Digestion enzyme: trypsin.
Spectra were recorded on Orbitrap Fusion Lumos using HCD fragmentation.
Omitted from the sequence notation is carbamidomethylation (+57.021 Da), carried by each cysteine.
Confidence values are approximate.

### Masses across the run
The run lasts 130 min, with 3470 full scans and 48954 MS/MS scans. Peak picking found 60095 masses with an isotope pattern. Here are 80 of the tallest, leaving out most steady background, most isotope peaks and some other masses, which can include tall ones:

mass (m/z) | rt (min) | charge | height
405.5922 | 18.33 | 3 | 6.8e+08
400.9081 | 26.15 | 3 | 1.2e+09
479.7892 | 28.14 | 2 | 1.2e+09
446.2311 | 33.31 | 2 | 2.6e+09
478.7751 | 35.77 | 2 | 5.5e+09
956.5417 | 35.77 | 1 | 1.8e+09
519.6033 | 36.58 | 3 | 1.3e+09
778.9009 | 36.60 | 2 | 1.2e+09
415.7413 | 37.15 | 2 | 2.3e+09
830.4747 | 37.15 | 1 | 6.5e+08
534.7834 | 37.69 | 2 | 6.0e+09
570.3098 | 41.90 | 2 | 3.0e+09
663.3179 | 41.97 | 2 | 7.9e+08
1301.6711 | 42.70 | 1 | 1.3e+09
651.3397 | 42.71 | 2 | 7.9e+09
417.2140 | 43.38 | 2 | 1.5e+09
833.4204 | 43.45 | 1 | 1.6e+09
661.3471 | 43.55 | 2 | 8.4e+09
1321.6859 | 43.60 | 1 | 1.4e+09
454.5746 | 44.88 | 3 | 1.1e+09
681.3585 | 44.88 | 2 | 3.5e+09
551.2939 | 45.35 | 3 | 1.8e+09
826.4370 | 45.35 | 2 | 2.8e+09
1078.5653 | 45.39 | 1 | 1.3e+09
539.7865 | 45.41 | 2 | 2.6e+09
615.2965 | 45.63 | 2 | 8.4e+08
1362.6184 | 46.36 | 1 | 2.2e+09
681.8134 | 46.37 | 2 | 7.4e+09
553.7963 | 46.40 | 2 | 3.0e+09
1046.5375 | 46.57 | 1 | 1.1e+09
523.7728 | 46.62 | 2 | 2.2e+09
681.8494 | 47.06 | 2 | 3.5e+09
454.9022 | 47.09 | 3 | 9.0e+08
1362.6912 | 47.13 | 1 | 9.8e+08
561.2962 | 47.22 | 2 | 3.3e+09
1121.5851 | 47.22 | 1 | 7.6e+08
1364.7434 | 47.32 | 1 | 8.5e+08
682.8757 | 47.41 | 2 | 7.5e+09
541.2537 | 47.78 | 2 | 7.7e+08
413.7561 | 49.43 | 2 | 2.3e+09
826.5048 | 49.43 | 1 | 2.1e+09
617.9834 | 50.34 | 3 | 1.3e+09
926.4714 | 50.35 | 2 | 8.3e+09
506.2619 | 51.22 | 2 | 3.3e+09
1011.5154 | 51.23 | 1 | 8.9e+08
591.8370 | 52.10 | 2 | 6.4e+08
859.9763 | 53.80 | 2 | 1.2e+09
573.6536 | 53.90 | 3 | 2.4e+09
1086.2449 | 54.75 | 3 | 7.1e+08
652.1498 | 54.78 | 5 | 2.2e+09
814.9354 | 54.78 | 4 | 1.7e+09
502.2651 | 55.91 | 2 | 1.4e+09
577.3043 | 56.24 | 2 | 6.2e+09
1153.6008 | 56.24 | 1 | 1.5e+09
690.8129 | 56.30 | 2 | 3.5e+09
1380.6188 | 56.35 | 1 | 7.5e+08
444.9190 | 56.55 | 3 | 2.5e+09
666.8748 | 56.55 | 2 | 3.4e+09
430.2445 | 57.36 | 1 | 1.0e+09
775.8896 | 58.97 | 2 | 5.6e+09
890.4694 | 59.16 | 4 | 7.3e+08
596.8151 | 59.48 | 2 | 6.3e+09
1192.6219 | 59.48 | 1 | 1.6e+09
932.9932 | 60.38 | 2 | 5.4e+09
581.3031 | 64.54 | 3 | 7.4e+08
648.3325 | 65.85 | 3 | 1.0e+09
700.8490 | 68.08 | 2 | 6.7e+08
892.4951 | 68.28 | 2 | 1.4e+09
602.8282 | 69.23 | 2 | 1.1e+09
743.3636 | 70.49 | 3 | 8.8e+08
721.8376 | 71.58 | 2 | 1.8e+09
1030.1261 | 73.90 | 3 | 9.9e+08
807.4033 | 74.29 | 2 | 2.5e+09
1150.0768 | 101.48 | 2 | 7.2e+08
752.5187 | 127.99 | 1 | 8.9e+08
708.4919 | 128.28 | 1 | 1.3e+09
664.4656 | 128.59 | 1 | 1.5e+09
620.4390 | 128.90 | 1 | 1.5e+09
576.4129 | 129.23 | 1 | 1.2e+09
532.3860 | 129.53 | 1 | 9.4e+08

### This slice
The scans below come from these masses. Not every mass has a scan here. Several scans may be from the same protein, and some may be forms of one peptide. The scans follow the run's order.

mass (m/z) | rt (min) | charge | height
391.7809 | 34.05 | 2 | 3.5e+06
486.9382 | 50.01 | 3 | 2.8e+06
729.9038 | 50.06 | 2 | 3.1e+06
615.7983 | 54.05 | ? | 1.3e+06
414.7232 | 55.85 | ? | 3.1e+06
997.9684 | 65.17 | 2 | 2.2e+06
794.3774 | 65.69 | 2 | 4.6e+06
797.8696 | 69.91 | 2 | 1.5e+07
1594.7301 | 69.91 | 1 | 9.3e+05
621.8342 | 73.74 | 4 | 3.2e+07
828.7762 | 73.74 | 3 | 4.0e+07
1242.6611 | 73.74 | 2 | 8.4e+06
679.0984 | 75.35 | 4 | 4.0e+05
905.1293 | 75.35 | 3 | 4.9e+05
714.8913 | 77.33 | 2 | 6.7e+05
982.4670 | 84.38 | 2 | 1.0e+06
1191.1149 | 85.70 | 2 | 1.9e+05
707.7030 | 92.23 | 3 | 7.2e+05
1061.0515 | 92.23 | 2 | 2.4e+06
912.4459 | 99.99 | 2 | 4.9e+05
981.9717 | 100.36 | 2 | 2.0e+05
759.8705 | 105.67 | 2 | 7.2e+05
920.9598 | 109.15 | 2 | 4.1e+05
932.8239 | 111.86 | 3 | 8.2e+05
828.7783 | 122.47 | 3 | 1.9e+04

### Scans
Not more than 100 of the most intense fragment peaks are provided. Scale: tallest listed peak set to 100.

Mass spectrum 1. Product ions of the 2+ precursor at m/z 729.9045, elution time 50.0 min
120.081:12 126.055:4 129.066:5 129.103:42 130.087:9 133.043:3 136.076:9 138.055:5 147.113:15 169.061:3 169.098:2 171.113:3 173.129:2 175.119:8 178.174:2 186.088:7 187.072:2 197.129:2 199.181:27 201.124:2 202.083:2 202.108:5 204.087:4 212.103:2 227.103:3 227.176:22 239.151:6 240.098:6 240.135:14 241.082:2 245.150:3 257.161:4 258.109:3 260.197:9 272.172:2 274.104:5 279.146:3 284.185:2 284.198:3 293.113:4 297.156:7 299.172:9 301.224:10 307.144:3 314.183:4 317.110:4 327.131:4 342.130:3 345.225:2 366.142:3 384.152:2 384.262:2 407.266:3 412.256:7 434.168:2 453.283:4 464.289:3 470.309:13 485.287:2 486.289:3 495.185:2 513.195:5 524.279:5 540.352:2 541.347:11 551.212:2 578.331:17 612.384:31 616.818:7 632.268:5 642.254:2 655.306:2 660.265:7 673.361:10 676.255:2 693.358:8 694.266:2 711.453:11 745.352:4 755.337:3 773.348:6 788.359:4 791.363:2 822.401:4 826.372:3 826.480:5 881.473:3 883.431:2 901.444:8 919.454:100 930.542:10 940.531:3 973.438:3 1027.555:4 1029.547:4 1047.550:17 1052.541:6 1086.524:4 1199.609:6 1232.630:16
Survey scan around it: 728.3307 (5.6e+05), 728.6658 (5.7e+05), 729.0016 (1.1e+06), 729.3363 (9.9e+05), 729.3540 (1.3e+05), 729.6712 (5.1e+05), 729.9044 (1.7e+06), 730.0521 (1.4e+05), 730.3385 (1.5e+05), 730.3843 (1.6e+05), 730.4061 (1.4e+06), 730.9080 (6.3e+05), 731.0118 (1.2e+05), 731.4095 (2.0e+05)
Explained peaks:
y9: 919.454
y1-18: 129.103
a2: 199.181
b2: 227.176
y10: 1047.550
y6: 578.331
y12: 1232.630
y1: 147.113
immonium F: 120.081
y13^2+: 673.361
int. LGQ: 299.172
y2: 260.197
y1-17: 130.087
y7: 693.358
y9-18: 901.444
y12^2+: 616.818
int. GQ: 186.088
b4: 412.256
b11: 1052.541
b12: 1199.609
int. PEDGGG: 513.195
y10^2+: 524.279
y8: 822.401
int. GQK: 314.183
int. QK: 257.161
y10-18: 1029.547
int. PED: 342.130
b3: 284.198
int. LG: 171.113
b8: 881.473
int. PE: 227.103
y4: 464.289
y3: 407.266
a4: 384.262
b5: 540.352
Best match: ILGQKPEDGGGFLK, secure

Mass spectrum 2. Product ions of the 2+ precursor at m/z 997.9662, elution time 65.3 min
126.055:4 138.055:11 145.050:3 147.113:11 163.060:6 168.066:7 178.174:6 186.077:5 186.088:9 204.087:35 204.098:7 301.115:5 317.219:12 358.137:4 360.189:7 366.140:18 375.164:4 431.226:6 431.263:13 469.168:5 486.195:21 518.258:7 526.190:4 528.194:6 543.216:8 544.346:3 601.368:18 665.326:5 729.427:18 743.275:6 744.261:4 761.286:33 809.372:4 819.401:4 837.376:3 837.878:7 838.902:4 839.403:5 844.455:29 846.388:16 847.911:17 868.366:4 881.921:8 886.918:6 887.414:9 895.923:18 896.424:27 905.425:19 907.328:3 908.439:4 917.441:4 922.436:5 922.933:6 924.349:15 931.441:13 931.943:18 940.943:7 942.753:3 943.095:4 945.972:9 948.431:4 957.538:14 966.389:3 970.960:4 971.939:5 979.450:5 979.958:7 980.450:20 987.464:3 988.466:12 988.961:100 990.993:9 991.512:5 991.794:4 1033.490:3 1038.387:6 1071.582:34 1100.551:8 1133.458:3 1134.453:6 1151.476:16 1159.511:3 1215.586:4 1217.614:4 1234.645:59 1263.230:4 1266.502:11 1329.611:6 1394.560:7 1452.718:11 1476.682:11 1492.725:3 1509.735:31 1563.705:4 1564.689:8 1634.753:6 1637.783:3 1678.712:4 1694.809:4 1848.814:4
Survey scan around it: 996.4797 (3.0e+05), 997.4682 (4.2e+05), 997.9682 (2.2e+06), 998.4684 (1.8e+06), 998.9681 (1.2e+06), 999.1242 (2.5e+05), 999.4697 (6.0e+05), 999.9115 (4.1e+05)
Explained peaks:
p-18^2+: 988.961
y11: 1234.645
y10: 1071.582
b7: 761.286
y13: 1509.735
y8: 844.455
y16-18^2+: 896.424
b5: 486.195
y16^2+: 905.425
y6: 601.368
y7: 729.427
y17-18^2+: 931.943
y15^2+: 847.911
b10: 1151.476
b8: 924.349
y9: 957.538
y4: 431.263
y3: 317.219
b11: 1266.502
y1: 147.113
y12: 1452.718
b2: 186.088
b6: 543.216
b12: 1394.560
y17^2+: 940.943
b7-18: 743.275
b10-17: 1134.453
b9: 1038.387
b5-17: 469.168
b3: 301.115
y15-17^2+: 839.403
y14^2+: 819.401
b15: 1678.712
b4: 358.137
b7-17: 744.261
b6-17: 526.190
y11-17: 1217.614
y15-18^2+: 838.902
b17: 1848.814
y15: 1694.809
y5: 544.346
y14: 1637.783
b10-18: 1133.458
b8-17: 907.328
Best match: NADGQGW[Dioxidation]YNLDQGLNGIK, probable

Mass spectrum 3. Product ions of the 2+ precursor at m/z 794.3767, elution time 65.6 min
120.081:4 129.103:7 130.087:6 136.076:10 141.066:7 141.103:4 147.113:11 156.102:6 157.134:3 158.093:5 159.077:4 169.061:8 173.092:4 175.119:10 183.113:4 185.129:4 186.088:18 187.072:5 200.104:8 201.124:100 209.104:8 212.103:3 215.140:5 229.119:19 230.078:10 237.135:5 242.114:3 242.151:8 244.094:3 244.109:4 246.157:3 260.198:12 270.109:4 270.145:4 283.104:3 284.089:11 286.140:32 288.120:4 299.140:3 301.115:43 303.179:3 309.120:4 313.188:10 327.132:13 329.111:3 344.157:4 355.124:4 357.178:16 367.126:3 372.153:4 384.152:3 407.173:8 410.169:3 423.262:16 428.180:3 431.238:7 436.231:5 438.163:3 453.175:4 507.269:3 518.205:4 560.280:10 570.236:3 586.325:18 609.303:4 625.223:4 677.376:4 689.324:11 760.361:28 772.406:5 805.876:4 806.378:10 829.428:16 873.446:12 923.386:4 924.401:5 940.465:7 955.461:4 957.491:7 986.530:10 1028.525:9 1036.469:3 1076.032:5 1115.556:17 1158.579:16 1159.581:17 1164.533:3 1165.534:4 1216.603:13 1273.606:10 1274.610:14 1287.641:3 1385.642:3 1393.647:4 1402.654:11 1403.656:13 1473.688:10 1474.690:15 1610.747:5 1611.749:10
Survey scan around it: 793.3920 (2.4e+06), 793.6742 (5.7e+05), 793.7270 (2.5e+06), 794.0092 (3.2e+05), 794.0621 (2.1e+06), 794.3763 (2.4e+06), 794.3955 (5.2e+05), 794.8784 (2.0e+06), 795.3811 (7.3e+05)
Explained peaks:
b3: 301.115
y4: 586.325
b2: 186.088
y9: 1115.556
y3: 423.262
y6: 829.428
y10: 1216.603
y2: 260.198
y1: 147.113
b3-17: 284.089
immonium Y: 136.076
y8: 1028.525
b2-17: 169.061
int. GWY: 407.173
y7: 957.491
y7-17: 940.465
y1-18: 129.103
y1-17: 130.087
y5: 772.406
a2: 158.093
int. DAT-18: 270.109
a4: 344.157
b4-17: 355.124
int. DAT: 288.120
b4: 372.153
y11: 1287.641
b3-18: 283.104
y12-17: 1385.642
int. GWYY: 570.236
Best match: ANDATSAQGWYYLK, secure

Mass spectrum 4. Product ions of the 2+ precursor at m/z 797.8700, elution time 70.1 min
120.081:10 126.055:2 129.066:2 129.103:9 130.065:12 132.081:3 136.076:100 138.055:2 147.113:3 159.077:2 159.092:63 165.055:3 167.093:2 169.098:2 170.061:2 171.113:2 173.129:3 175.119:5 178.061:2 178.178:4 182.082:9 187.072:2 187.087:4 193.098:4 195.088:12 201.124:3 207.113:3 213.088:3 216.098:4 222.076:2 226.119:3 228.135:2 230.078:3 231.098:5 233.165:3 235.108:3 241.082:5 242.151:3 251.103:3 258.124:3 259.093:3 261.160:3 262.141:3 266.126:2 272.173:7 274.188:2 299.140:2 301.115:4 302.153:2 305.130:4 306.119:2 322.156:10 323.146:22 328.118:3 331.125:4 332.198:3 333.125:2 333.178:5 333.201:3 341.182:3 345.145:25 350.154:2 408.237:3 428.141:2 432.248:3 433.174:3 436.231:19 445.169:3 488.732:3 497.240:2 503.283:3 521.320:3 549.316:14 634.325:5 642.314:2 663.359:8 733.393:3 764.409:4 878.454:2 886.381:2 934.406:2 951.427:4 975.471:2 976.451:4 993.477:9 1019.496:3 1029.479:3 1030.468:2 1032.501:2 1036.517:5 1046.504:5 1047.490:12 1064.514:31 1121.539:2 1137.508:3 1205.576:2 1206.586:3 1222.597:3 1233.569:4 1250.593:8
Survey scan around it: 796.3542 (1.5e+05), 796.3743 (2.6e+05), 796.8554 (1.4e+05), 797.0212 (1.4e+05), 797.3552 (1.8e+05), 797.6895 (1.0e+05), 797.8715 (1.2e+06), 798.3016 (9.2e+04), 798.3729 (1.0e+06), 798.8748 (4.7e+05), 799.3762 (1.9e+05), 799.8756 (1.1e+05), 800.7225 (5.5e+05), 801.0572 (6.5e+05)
Explained peaks:
immonium Y: 136.076
immonium W: 159.092
b10: 1064.514
y2: 345.145
b3: 323.146
b4: 436.231
b5: 549.316
b2: 195.088
b10-17: 1047.490
b9: 993.477
y1: 182.082
b11: 1250.593
b6: 663.359
b10-18: 1046.504
a10: 1036.517
b9-17: 976.451
b7: 764.409
int. NDA: 301.115
b11-17: 1233.569
int. TND: 331.125
int. NT: 216.098
int. QI: 242.151
a11: 1222.597
int. ND: 230.078
int. AW: 258.124
int. NTND: 445.169
a5: 521.320
a4: 408.237
b9-17^2+: 488.732
int. LN: 228.135
int. HQ: 266.126
b9^2+: 497.240
a2: 167.093
int. DA-28: 159.077
b9-18: 975.471
b8: 878.454
b3-17: 306.119
int. DA: 187.072
Best match: GHQILNTNDAWYY, secure

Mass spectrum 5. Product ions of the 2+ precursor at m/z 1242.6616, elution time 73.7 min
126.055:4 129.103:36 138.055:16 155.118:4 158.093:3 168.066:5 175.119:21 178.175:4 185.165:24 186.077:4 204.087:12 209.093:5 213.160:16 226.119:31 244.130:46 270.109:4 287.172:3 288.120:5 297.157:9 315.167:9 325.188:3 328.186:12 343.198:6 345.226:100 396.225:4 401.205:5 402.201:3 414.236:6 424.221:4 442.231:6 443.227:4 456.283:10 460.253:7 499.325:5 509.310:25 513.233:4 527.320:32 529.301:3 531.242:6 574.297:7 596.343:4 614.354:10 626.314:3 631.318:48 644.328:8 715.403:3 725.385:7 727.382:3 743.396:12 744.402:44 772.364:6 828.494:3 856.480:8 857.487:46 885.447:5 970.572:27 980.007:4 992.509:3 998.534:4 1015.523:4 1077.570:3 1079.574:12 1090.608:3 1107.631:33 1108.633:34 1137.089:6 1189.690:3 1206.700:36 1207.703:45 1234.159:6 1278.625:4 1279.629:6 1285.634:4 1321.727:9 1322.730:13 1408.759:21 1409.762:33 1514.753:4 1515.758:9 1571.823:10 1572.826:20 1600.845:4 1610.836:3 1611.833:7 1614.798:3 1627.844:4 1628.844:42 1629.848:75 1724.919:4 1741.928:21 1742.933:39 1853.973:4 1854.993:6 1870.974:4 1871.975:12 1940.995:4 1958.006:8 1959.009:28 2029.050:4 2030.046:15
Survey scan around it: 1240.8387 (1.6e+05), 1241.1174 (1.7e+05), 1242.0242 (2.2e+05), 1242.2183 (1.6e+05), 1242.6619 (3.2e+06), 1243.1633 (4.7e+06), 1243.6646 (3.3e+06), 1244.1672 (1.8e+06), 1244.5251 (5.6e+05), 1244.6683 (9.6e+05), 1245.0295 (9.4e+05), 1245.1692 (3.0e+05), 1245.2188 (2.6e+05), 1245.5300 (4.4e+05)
Explained peaks:
y3: 345.226
y15 M+1: 1629.848
y6: 631.318
int. DK: 244.130
y8: 857.487
y11 M+1: 1207.703
y7: 744.402
y15: 1628.844
y16 M+1: 1742.933
y11: 1206.700
y10 M+1: 1108.633
y13 M+1: 1409.762
y10: 1107.631
b5: 527.320
y9: 970.572
b5-18: 509.310
a2: 185.165
y1: 175.119
y13: 1408.759
y16: 1741.928
y14 M+1: 1572.826
b2: 213.160
y12 M+1: 1322.730
b3: 328.186
b7: 743.396
b4: 456.283
y14: 1571.823
b6: 614.354
int. DKA: 315.167
y12: 1321.727
b8: 856.480
y18: 1958.006
b7-18: 725.385
y4: 460.253
y5: 574.297
int. VDKA: 414.236
int. VDK: 343.198
b12 M+1: 1279.629
p-17^2+: 1234.159
int. ASEL: 401.205
int. ASE: 288.120
a5: 499.325
b12: 1278.625
b14: 1514.753
int. ASE-18: 270.109
b15: 1627.844
y19: 2029.050
b6-18: 596.343
y4-17: 443.227
y17: 1870.974
a7: 715.403
int. DKAS: 402.201
int. KAS: 287.172
y10-17: 1090.608
y1-17: 158.093
y7-17: 727.382
Best match: IVDKASELGYSDVHLLLGNDGLR, secure

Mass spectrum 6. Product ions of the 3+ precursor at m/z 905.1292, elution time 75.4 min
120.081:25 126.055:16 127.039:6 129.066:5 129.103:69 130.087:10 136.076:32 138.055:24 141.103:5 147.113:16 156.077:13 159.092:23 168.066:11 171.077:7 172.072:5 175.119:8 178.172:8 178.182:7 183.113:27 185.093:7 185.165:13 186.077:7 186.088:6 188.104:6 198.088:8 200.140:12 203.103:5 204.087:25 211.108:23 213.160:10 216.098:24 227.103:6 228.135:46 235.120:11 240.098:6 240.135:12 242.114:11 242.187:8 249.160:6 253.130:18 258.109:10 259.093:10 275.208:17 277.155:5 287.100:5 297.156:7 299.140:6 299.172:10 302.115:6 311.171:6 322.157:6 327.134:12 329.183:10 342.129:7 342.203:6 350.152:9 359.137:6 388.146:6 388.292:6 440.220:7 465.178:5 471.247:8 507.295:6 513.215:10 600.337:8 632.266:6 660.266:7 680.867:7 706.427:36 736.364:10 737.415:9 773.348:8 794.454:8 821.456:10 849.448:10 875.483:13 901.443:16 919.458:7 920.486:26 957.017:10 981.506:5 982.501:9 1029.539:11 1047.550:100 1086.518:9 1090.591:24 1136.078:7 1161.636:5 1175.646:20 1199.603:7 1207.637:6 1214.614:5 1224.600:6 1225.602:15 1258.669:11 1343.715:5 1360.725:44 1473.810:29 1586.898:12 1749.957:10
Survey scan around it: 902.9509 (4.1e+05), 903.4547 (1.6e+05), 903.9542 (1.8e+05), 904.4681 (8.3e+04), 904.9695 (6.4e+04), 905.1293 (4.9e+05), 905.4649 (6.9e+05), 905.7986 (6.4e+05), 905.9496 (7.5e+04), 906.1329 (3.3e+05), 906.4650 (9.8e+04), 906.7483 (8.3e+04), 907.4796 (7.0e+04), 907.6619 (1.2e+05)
Explained peaks:
y10: 1047.550
y1-18: 129.103
b2: 228.135
y13: 1360.725
y7: 706.427
immonium Y: 136.076
y14: 1473.810
immonium F: 120.081
int. NT: 216.098
immonium W: 159.092
b2-17: 211.108
y11: 1175.646
y2: 275.208
y1: 147.113
y16^2+: 875.483
a2: 200.140
int. YY: 327.134
y15: 1586.898
y10-18: 1029.539
b3: 329.183
y8: 821.456
y16: 1749.957
int. LGQ: 299.172
y1-17: 130.087
y17^2+: 957.017
int. WYY: 513.215
y14^2+: 737.415
int. WY: 350.152
int. NT-18: 198.088
int. LK: 242.187
int. YYI: 440.220
y20^2+: 1136.078
y13^2+: 680.867
int. PED: 342.129
int. GDW: 359.137
int. NT-28: 188.104
int. YY-28: 299.140
int. PE: 227.103
b3-18: 311.171
int. GQ: 186.088
int. DW: 302.115
int. YI-28: 249.160
int. WY-28: 322.157
int. TNGD: 388.146
y3: 388.292
int. NGD: 287.100
int. YI: 277.155
int. NG: 172.072
int. DWY: 465.178
Best match: LNTNGDWYYILGQKPEDGGGFLKK, secure

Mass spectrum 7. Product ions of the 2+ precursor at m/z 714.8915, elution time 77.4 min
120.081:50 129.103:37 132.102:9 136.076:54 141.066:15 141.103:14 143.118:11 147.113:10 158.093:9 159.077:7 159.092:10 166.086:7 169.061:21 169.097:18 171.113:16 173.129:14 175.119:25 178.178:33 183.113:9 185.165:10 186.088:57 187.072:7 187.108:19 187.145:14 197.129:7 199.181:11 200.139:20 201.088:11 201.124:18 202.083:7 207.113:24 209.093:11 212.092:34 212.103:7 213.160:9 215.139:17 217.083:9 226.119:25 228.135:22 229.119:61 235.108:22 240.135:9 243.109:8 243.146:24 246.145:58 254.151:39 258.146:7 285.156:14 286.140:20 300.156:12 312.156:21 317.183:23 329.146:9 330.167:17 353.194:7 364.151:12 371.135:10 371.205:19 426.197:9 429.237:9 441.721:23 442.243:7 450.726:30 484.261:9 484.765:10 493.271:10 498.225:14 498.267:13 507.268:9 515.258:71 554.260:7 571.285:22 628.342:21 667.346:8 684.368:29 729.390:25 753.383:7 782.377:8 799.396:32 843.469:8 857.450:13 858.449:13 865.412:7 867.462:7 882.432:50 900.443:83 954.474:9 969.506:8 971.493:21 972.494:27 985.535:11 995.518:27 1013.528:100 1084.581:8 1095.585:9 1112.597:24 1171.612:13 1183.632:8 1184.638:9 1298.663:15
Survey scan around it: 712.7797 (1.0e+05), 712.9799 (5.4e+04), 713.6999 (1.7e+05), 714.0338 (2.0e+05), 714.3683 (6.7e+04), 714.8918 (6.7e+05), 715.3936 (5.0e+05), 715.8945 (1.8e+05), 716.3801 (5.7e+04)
Explained peaks:
b9: 1013.528
b8: 900.443
y2-17: 229.119
y2: 246.145
b8-18: 882.432
b7: 799.396
b8^2+: 450.726
b6: 684.368
b9-18: 995.518
b2-17: 226.119
b2: 243.146
b10: 1112.597
b8-18^2+: 441.721
y3: 317.183
b5: 571.285
y2-18: 228.135
int. LDT-18: 312.156
b3: 371.205
int. LDT: 330.167
int. VAN: 285.156
b9-18^2+: 498.267
y3-17: 300.156
a9: 985.535
int. DTLV: 429.237
b9^2+: 507.268
y1: 132.102
int. QAE: 329.146
b11 M+1: 1184.638
b11: 1183.632
b6-17: 667.346
b7-17: 782.377
b4: 442.243
b5-17: 554.260
b3-18: 353.194
Best match: NKQAELDTLVANL, secure

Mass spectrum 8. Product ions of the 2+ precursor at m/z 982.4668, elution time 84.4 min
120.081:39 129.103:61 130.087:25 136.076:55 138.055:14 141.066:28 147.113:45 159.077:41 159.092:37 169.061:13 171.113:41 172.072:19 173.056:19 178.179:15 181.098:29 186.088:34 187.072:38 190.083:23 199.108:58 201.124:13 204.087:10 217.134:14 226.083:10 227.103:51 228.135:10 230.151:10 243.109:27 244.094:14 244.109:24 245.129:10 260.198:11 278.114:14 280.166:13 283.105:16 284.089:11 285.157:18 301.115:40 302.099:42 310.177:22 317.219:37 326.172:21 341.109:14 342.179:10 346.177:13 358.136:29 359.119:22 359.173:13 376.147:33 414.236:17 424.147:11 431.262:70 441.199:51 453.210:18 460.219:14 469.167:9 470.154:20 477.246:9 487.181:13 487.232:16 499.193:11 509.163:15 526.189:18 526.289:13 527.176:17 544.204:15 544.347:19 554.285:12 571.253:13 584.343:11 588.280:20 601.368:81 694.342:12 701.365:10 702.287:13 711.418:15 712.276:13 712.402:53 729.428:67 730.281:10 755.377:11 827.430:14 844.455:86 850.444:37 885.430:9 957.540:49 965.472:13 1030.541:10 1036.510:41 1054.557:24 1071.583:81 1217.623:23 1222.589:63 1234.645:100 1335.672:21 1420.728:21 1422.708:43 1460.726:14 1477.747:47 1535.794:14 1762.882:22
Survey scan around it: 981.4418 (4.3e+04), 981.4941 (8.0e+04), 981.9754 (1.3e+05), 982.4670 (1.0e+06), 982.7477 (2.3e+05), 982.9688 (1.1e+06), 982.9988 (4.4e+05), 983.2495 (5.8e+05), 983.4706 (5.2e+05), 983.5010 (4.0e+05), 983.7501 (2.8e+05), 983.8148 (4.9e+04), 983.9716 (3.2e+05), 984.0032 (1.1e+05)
Compared with scan 2, the neutral mass is about 31.00 Da lighter. Shared peaks include scan 2's y4, y5, y6, y7, y8, y9, y10 and y11. Moved by the same mass: scan 2's b7 to 730.281.
Explained peaks:
y11: 1234.645
y8: 844.455
y10: 1071.583
y6: 601.368
y4: 431.262
y7: 729.428
y1-18: 129.103
immonium Y: 136.076
y7-17: 712.402
y9: 957.540
y13: 1477.747
y1: 147.113
b3: 302.099
int. GL: 171.113
a2: 159.077
int. DGQ: 301.115
b2: 187.072
immonium W: 159.092
y3: 317.219
int. GQ: 186.088
int. DGQG: 358.136
int. GQG: 243.109
y1-17: 130.087
int. GW: 244.109
y10-17: 1054.557
y11-17: 1217.623
b4: 359.119
y12: 1420.728
b5-17: 470.154
int. DG: 173.056
y5: 544.347
int. NG: 172.072
b6-18: 526.189
int. GLN: 285.157
y4-17: 414.236
b6-17: 527.176
b6: 544.204
b4-18: 341.109
y8-17: 827.430
int. YN: 278.114
y13-17: 1460.726
int. DQ: 244.094
a7: 702.287
b5: 487.181
b2-18: 169.061
b7-18: 712.276
b3-18: 284.089
y2: 260.198
y6-17: 584.343
int. NL: 228.135
int. GLNG: 342.179
b7: 730.281
b5-18: 469.167
Best match: N[Deamidated]ADGQGWYNLDQGLNGIK, uncertain; or NADGQ[Deamidated]GWYNLDQGLNGIK, outside chance
Localization is not certain.

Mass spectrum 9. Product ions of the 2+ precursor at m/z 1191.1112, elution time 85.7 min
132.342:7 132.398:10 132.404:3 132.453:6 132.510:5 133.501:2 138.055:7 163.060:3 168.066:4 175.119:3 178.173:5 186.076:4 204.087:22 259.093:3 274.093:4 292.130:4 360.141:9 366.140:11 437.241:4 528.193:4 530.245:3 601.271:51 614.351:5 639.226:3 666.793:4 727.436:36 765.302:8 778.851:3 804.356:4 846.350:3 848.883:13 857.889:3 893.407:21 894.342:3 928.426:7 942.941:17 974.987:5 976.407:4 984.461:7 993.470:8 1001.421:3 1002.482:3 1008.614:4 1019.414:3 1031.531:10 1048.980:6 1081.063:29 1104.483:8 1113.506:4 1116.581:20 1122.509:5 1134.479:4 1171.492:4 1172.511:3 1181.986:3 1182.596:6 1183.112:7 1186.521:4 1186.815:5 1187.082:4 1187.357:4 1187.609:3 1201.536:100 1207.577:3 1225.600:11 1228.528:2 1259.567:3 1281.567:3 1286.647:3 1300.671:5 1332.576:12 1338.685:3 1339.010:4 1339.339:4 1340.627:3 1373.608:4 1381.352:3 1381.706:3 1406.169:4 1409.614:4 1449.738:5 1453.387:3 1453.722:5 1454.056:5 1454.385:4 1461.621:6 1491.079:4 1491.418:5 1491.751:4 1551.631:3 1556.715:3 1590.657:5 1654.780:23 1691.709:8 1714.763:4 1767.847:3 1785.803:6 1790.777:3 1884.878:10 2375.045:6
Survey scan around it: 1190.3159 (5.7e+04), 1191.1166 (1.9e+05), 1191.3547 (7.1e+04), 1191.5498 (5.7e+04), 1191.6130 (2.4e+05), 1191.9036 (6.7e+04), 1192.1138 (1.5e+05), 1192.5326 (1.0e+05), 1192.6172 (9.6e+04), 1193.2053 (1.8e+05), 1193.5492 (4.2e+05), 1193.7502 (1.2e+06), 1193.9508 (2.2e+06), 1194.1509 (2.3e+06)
Explained peaks:
b7: 727.436
b21^2+: 1081.063
y16: 1654.780
b22^2+: 1116.581
b20^2+: 1031.531
p-17^2+: 1182.596
b6: 614.351
b19^2+: 974.987
y13: 1373.608
b10: 1008.614
y17: 1767.847
y12: 1259.567
Best match: SKDIGLIPAINSPGHMDAMLVAM, favoured

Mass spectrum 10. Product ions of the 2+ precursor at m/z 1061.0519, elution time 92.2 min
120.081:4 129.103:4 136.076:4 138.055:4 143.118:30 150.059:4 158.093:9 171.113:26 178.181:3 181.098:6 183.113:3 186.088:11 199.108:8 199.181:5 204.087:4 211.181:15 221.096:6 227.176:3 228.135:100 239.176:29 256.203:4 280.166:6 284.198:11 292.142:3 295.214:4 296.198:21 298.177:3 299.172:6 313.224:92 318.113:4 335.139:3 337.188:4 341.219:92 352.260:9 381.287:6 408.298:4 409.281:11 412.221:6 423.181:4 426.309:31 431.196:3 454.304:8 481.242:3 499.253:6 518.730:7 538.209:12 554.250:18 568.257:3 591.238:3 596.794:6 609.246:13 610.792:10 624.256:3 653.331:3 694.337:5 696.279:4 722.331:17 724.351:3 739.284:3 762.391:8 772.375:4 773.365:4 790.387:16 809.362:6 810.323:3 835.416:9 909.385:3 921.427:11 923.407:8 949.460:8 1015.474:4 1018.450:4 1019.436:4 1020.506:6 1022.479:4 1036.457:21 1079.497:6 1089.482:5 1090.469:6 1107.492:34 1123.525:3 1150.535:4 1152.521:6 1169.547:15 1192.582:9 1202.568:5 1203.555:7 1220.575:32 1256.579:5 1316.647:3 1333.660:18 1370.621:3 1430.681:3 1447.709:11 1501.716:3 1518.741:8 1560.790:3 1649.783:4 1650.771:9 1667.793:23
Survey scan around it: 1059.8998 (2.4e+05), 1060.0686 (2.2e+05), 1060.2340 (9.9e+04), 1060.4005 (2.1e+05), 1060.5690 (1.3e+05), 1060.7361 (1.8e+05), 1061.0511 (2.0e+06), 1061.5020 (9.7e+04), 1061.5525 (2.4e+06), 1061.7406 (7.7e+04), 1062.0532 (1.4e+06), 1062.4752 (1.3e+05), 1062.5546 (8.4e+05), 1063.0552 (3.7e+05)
Explained peaks:
b3: 228.135
b4: 341.219
a4: 313.224
a5: 426.309
a2: 143.118
b2: 171.113
y16: 1667.793
y11: 1169.547
int. PGHMDA: 609.246
int. PGHMD: 538.209
int. IGL: 284.198
y16-17: 1650.771
b5: 454.304
int. LNA: 299.172
int. PTVNS: 499.253
int. PTVN: 412.221
y2: 221.096
int. PTV-18: 280.166
y11-17: 1152.521
y12: 1256.579
y3-17: 318.113
y9: 1015.474
y16-18: 1649.783
y1: 150.059
int. PGHM: 423.181
y3: 335.139
int. PGH: 292.142
y13: 1370.621
int. PTV: 298.177
b16: 1560.790
y4-17: 431.196
Best match: GIGLIPTVNSPGHMDAILNAM, secure

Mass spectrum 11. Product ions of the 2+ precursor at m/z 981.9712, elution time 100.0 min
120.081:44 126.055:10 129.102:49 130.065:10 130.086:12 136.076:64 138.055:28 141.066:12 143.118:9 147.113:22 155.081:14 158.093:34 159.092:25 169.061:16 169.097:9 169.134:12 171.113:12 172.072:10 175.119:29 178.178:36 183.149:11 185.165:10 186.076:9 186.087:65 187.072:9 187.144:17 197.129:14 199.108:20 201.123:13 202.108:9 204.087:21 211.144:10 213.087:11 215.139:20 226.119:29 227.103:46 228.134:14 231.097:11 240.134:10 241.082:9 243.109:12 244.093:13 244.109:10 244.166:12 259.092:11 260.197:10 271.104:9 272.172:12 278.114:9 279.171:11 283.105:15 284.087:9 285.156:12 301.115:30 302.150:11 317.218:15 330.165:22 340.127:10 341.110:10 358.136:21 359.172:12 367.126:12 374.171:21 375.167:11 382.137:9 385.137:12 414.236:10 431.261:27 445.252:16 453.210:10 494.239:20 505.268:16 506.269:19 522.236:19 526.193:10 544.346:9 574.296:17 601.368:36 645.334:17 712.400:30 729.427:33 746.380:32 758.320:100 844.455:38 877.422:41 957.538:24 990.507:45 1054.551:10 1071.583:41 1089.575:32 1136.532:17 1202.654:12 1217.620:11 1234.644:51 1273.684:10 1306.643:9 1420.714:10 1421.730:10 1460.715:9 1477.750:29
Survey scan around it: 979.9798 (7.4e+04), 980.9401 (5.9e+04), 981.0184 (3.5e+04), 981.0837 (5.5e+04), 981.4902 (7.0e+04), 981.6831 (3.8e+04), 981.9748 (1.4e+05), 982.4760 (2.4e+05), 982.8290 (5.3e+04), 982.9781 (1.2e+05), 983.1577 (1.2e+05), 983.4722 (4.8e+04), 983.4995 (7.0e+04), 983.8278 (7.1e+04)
Relative to scan 2, the neutral mass is about 31.99 Da lighter. Recurring here: scan 2's y4, y5, y6, y7, y8, y9, y10 and y11. Moved by the same mass: that scan's y12 to 1420.714, y13 to 1477.750.
Explained peaks:
b2: 186.087
immonium Y: 136.076
y11: 1234.644
y1-18: 129.102
y10: 1071.583
y8: 844.455
y6: 601.368
a2: 158.093
y7: 729.427
b3: 301.115
y7-17: 712.400
y13: 1477.750
y4: 431.261
immonium W: 159.092
y9: 957.538
y1: 147.113
b4: 358.136
b2-17: 169.061
y3: 317.218
b3-18: 283.105
int. ADG: 244.093
y1-17: 130.086
int. GQG: 243.109
int. GLN: 285.156
y11-17: 1217.620
b6-17: 526.193
b4-17: 341.110
y10-17: 1054.551
b4-18: 340.127
y12: 1420.714
y2: 260.197
y4-17: 414.236
y5: 544.346
y13-17: 1460.715
b3-17: 284.087
Best match: NADGQGWYNLDQGLNGIK, secure

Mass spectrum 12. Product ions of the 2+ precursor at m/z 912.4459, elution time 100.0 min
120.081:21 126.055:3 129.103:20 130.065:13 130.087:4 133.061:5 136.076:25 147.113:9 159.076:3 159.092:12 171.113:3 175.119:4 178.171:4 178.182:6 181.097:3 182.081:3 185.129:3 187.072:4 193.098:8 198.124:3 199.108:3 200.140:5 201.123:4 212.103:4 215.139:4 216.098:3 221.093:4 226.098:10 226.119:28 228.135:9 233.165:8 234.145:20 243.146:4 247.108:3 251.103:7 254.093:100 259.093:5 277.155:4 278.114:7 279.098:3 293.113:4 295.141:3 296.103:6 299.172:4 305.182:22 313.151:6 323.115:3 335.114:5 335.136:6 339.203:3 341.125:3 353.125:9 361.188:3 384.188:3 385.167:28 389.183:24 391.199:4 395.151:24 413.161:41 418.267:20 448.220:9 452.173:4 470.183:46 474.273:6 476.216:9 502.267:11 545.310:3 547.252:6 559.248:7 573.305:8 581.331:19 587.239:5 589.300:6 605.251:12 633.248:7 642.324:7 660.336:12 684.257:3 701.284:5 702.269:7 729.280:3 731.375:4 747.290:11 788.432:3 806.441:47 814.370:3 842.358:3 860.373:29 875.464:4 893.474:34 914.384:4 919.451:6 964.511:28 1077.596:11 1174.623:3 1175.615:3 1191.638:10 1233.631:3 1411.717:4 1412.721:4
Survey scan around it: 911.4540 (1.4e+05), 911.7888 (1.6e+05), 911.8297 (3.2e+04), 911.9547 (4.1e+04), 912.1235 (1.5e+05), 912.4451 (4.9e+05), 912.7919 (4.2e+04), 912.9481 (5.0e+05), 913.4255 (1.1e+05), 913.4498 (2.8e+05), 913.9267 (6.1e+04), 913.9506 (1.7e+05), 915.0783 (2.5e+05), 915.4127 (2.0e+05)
Explained peaks: nothing assigned
Best match: no confident match

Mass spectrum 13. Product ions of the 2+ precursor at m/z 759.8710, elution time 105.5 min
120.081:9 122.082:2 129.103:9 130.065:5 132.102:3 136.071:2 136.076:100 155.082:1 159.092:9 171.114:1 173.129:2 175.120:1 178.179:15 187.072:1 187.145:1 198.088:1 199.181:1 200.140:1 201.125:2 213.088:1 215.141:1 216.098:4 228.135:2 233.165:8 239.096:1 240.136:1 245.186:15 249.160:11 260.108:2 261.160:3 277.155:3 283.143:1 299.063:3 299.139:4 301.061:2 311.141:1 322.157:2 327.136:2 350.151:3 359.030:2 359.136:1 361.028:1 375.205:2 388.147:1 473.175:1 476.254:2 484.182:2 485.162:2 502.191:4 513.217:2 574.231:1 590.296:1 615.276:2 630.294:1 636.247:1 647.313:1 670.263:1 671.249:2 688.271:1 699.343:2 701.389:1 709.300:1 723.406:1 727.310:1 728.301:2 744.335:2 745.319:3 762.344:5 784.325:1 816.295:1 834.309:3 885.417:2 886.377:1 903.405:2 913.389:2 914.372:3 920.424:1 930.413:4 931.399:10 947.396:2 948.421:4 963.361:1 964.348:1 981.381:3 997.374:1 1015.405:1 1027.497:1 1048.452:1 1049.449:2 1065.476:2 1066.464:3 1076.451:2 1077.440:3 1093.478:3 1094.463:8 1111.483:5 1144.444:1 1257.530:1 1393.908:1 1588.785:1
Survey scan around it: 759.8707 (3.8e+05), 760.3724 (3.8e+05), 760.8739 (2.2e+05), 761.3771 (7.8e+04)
Explained peaks:
immonium Y: 136.076
y2: 245.186
int. YI-28: 249.160
b8-17: 931.399
immonium F: 120.081
immonium W: 159.092
a2: 233.165
b9-17: 1094.463
b7: 762.344
b9: 1111.483
b8: 948.421
b8-18: 930.413
int. NT: 216.098
int. YY-28: 299.139
b2: 261.160
y1: 132.102
b9-18: 1093.478
int. YI: 277.155
int. WY: 350.151
b7-17: 745.319
int. YY: 327.136
b4: 476.254
int. LN: 228.135
b7-18: 744.335
int. WY-28: 322.157
int. WYY: 513.217
b3: 375.205
b6-17: 630.294
a8: 920.424
int. TNGD: 388.147
b10-17: 1257.530
b6: 647.313
int. GDW: 359.136
int. NT-18: 198.088
int. LN-28: 200.140
b5: 590.296
Best match: FLNTNGDWYYIL, secure

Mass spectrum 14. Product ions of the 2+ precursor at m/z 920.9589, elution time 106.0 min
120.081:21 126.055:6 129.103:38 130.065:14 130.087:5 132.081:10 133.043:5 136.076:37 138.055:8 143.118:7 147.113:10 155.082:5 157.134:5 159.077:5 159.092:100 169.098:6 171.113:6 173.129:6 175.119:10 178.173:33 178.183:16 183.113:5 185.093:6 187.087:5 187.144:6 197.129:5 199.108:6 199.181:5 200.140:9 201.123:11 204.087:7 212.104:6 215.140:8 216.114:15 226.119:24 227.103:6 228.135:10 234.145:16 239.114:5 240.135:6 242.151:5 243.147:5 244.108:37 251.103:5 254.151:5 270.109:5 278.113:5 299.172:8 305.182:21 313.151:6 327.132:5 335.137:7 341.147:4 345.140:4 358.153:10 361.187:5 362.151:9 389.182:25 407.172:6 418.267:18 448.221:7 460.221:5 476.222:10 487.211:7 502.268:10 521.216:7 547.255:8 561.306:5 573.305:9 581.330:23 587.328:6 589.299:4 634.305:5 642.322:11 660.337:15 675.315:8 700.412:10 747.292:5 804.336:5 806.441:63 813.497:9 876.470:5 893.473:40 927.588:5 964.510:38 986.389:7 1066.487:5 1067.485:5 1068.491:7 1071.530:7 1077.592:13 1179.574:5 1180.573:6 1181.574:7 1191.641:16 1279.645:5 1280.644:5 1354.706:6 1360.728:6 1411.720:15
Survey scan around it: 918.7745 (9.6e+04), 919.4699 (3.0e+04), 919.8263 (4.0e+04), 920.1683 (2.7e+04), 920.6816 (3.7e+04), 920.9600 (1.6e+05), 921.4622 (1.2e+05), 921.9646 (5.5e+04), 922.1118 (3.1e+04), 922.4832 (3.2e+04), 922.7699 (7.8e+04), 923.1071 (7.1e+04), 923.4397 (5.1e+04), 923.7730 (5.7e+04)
Explained peaks:
immonium W: 159.092
y7: 806.441
y8: 893.473
y9: 964.510
y1-18: 129.103
b2: 244.108
immonium Y: 136.076
int. PQY: 389.182
int. PQ: 226.119
y5: 581.330
y3: 305.182
y4: 418.267
y2: 234.145
y11: 1191.641
y13: 1411.720
int. PQYLAS: 660.337
a2: 216.114
y10: 1077.592
y1: 147.113
int. NL: 228.135
int. PQYL: 502.268
int. PQYLA: 573.305
int. NL-28: 200.140
int. NLA: 299.172
b4: 487.211
int. GYN: 335.137
int. WGYN: 521.216
int. GYNL: 448.221
int. SPQ: 313.151
int. WGY: 407.172
y12: 1354.706
int. SP: 185.093
b6-17: 747.292
y1-17: 130.087
int. AS: 159.077
int. YN: 278.113
Best match: GWWGYNLASPQYLASK, secure

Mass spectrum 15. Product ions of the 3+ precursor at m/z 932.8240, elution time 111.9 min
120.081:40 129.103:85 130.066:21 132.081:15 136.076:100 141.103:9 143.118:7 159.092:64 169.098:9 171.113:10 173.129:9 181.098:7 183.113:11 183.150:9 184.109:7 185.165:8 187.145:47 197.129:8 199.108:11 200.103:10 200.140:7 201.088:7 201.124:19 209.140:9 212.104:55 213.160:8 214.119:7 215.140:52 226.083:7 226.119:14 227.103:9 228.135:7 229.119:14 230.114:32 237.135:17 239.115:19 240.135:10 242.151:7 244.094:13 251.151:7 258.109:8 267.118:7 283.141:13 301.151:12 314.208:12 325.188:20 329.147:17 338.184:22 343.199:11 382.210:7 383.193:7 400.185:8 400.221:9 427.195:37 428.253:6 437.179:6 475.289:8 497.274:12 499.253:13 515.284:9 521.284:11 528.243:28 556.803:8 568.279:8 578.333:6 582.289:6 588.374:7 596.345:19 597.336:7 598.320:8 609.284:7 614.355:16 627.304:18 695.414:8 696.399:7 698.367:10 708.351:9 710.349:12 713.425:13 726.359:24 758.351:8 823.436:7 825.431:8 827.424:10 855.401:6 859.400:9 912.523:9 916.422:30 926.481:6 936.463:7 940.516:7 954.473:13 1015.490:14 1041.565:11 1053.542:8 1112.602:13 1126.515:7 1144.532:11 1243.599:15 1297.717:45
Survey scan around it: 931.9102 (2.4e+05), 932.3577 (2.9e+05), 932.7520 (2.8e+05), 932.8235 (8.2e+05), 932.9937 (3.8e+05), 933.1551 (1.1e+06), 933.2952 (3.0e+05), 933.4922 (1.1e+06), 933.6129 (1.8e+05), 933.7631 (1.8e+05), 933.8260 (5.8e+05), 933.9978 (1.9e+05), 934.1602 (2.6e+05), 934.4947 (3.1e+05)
Explained peaks:
b2: 215.140
a2: 187.145
y4: 427.195
y9: 916.422
y5: 528.243
int. VTH: 338.184
int. TQI-18: 325.188
b6-18: 596.345
int. AQE: 329.147
b6: 614.355
y12: 1243.599
y10: 1015.490
b7: 713.425
b11: 1112.602
int. VNS-18: 283.141
int. VNS: 301.151
b5-18: 497.274
b3: 314.208
b10: 1041.565
int. TQI: 343.199
y11: 1144.532
int. VNSV: 400.221
b5: 515.284
b9: 912.523
y8: 859.400
b2-18: 197.129
y7: 758.351
b7-18: 695.414
int. AQEA: 400.185
y11-18: 1126.515
b7-17: 696.399
b4: 428.253
Best match: TLVNSVVAQEAVTQIVEVGTMVTHVGD, secure

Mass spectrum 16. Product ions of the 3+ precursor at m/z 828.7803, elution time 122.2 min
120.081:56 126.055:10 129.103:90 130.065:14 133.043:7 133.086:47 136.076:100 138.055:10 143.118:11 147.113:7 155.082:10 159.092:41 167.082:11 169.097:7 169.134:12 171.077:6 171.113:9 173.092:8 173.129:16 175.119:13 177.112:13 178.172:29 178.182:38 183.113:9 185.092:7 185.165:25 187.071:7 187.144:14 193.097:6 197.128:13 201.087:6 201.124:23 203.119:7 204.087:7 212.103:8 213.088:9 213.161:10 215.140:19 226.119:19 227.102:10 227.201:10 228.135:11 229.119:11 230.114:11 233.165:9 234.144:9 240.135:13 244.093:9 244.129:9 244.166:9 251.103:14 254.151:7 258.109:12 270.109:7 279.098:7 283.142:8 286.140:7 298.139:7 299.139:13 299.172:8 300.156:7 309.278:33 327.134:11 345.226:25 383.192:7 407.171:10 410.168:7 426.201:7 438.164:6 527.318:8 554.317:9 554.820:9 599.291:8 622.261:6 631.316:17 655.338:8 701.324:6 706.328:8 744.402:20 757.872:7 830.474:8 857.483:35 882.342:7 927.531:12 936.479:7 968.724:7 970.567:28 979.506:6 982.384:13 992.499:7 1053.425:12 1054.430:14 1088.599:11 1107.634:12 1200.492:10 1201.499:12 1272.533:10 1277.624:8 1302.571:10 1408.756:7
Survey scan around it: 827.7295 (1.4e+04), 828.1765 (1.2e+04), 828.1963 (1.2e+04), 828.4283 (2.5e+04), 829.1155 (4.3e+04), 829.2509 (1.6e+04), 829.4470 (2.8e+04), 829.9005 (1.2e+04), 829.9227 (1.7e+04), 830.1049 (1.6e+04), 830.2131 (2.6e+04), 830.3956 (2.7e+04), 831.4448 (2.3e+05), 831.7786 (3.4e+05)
The same neutral mass as scan 5, at another charge, but 49 min later. Recurring here: scan 5's y1, y3, y6, y7, y8, y9, y10 and y13.
Explained peaks:
immonium Y: 136.076
y8: 857.483
y9: 970.567
a2: 185.165
y3: 345.226
y7: 744.402
y6: 631.316
y1: 175.119
y10: 1107.634
b2: 213.161
y10^2+ M+1: 554.820
y10^2+: 554.317
b5: 527.318
int. ELG: 300.156
y13: 1408.756
int. DGL: 286.140
b14^2+: 757.872
y18^2+: 979.506
Best match: IVDKASELGYSDVHLLLGNDGLR, probable

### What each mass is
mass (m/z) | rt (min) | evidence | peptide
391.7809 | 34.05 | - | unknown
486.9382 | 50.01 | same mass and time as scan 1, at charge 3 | ILGQKPEDGGGFLK
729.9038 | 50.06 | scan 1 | ILGQKPEDGGGFLK
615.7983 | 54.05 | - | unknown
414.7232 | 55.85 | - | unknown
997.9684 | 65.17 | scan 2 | NADGQGW[Dioxidation]YNLDQGLNGIK
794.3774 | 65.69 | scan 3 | ANDATSAQGWYYLK
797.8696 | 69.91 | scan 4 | GHQILNTNDAWYY
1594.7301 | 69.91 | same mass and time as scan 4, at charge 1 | GHQILNTNDAWYY
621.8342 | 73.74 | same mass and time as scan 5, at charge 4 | IVDKASELGYSDVHLLLGNDGLR
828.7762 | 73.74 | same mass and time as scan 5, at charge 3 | IVDKASELGYSDVHLLLGNDGLR
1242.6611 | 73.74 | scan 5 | IVDKASELGYSDVHLLLGNDGLR
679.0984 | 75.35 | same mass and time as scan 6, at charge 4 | LNTNGDWYYILGQKPEDGGGFLKK
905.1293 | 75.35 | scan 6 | LNTNGDWYYILGQKPEDGGGFLKK
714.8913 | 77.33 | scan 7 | NKQAELDTLVANL
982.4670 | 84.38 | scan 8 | N[Deamidated]ADGQGWYNLDQGLNGIK (site uncertain)
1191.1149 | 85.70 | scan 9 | SKDIGLIPAINSPGHMDAMLVAM (uncertain)
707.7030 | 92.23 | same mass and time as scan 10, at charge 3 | GIGLIPTVNSPGHMDAILNAM
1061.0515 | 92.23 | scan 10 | GIGLIPTVNSPGHMDAILNAM
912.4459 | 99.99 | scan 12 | unknown
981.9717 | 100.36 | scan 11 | NADGQGWYNLDQGLNGIK
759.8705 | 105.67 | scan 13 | FLNTNGDWYYIL
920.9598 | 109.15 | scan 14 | GWWGYNLASPQYLASK
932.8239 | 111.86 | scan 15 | TLVNSVVAQEAVTQIVEVGTMVTHVGD
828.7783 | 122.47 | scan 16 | IVDKASELGYSDVHLLLGNDGLR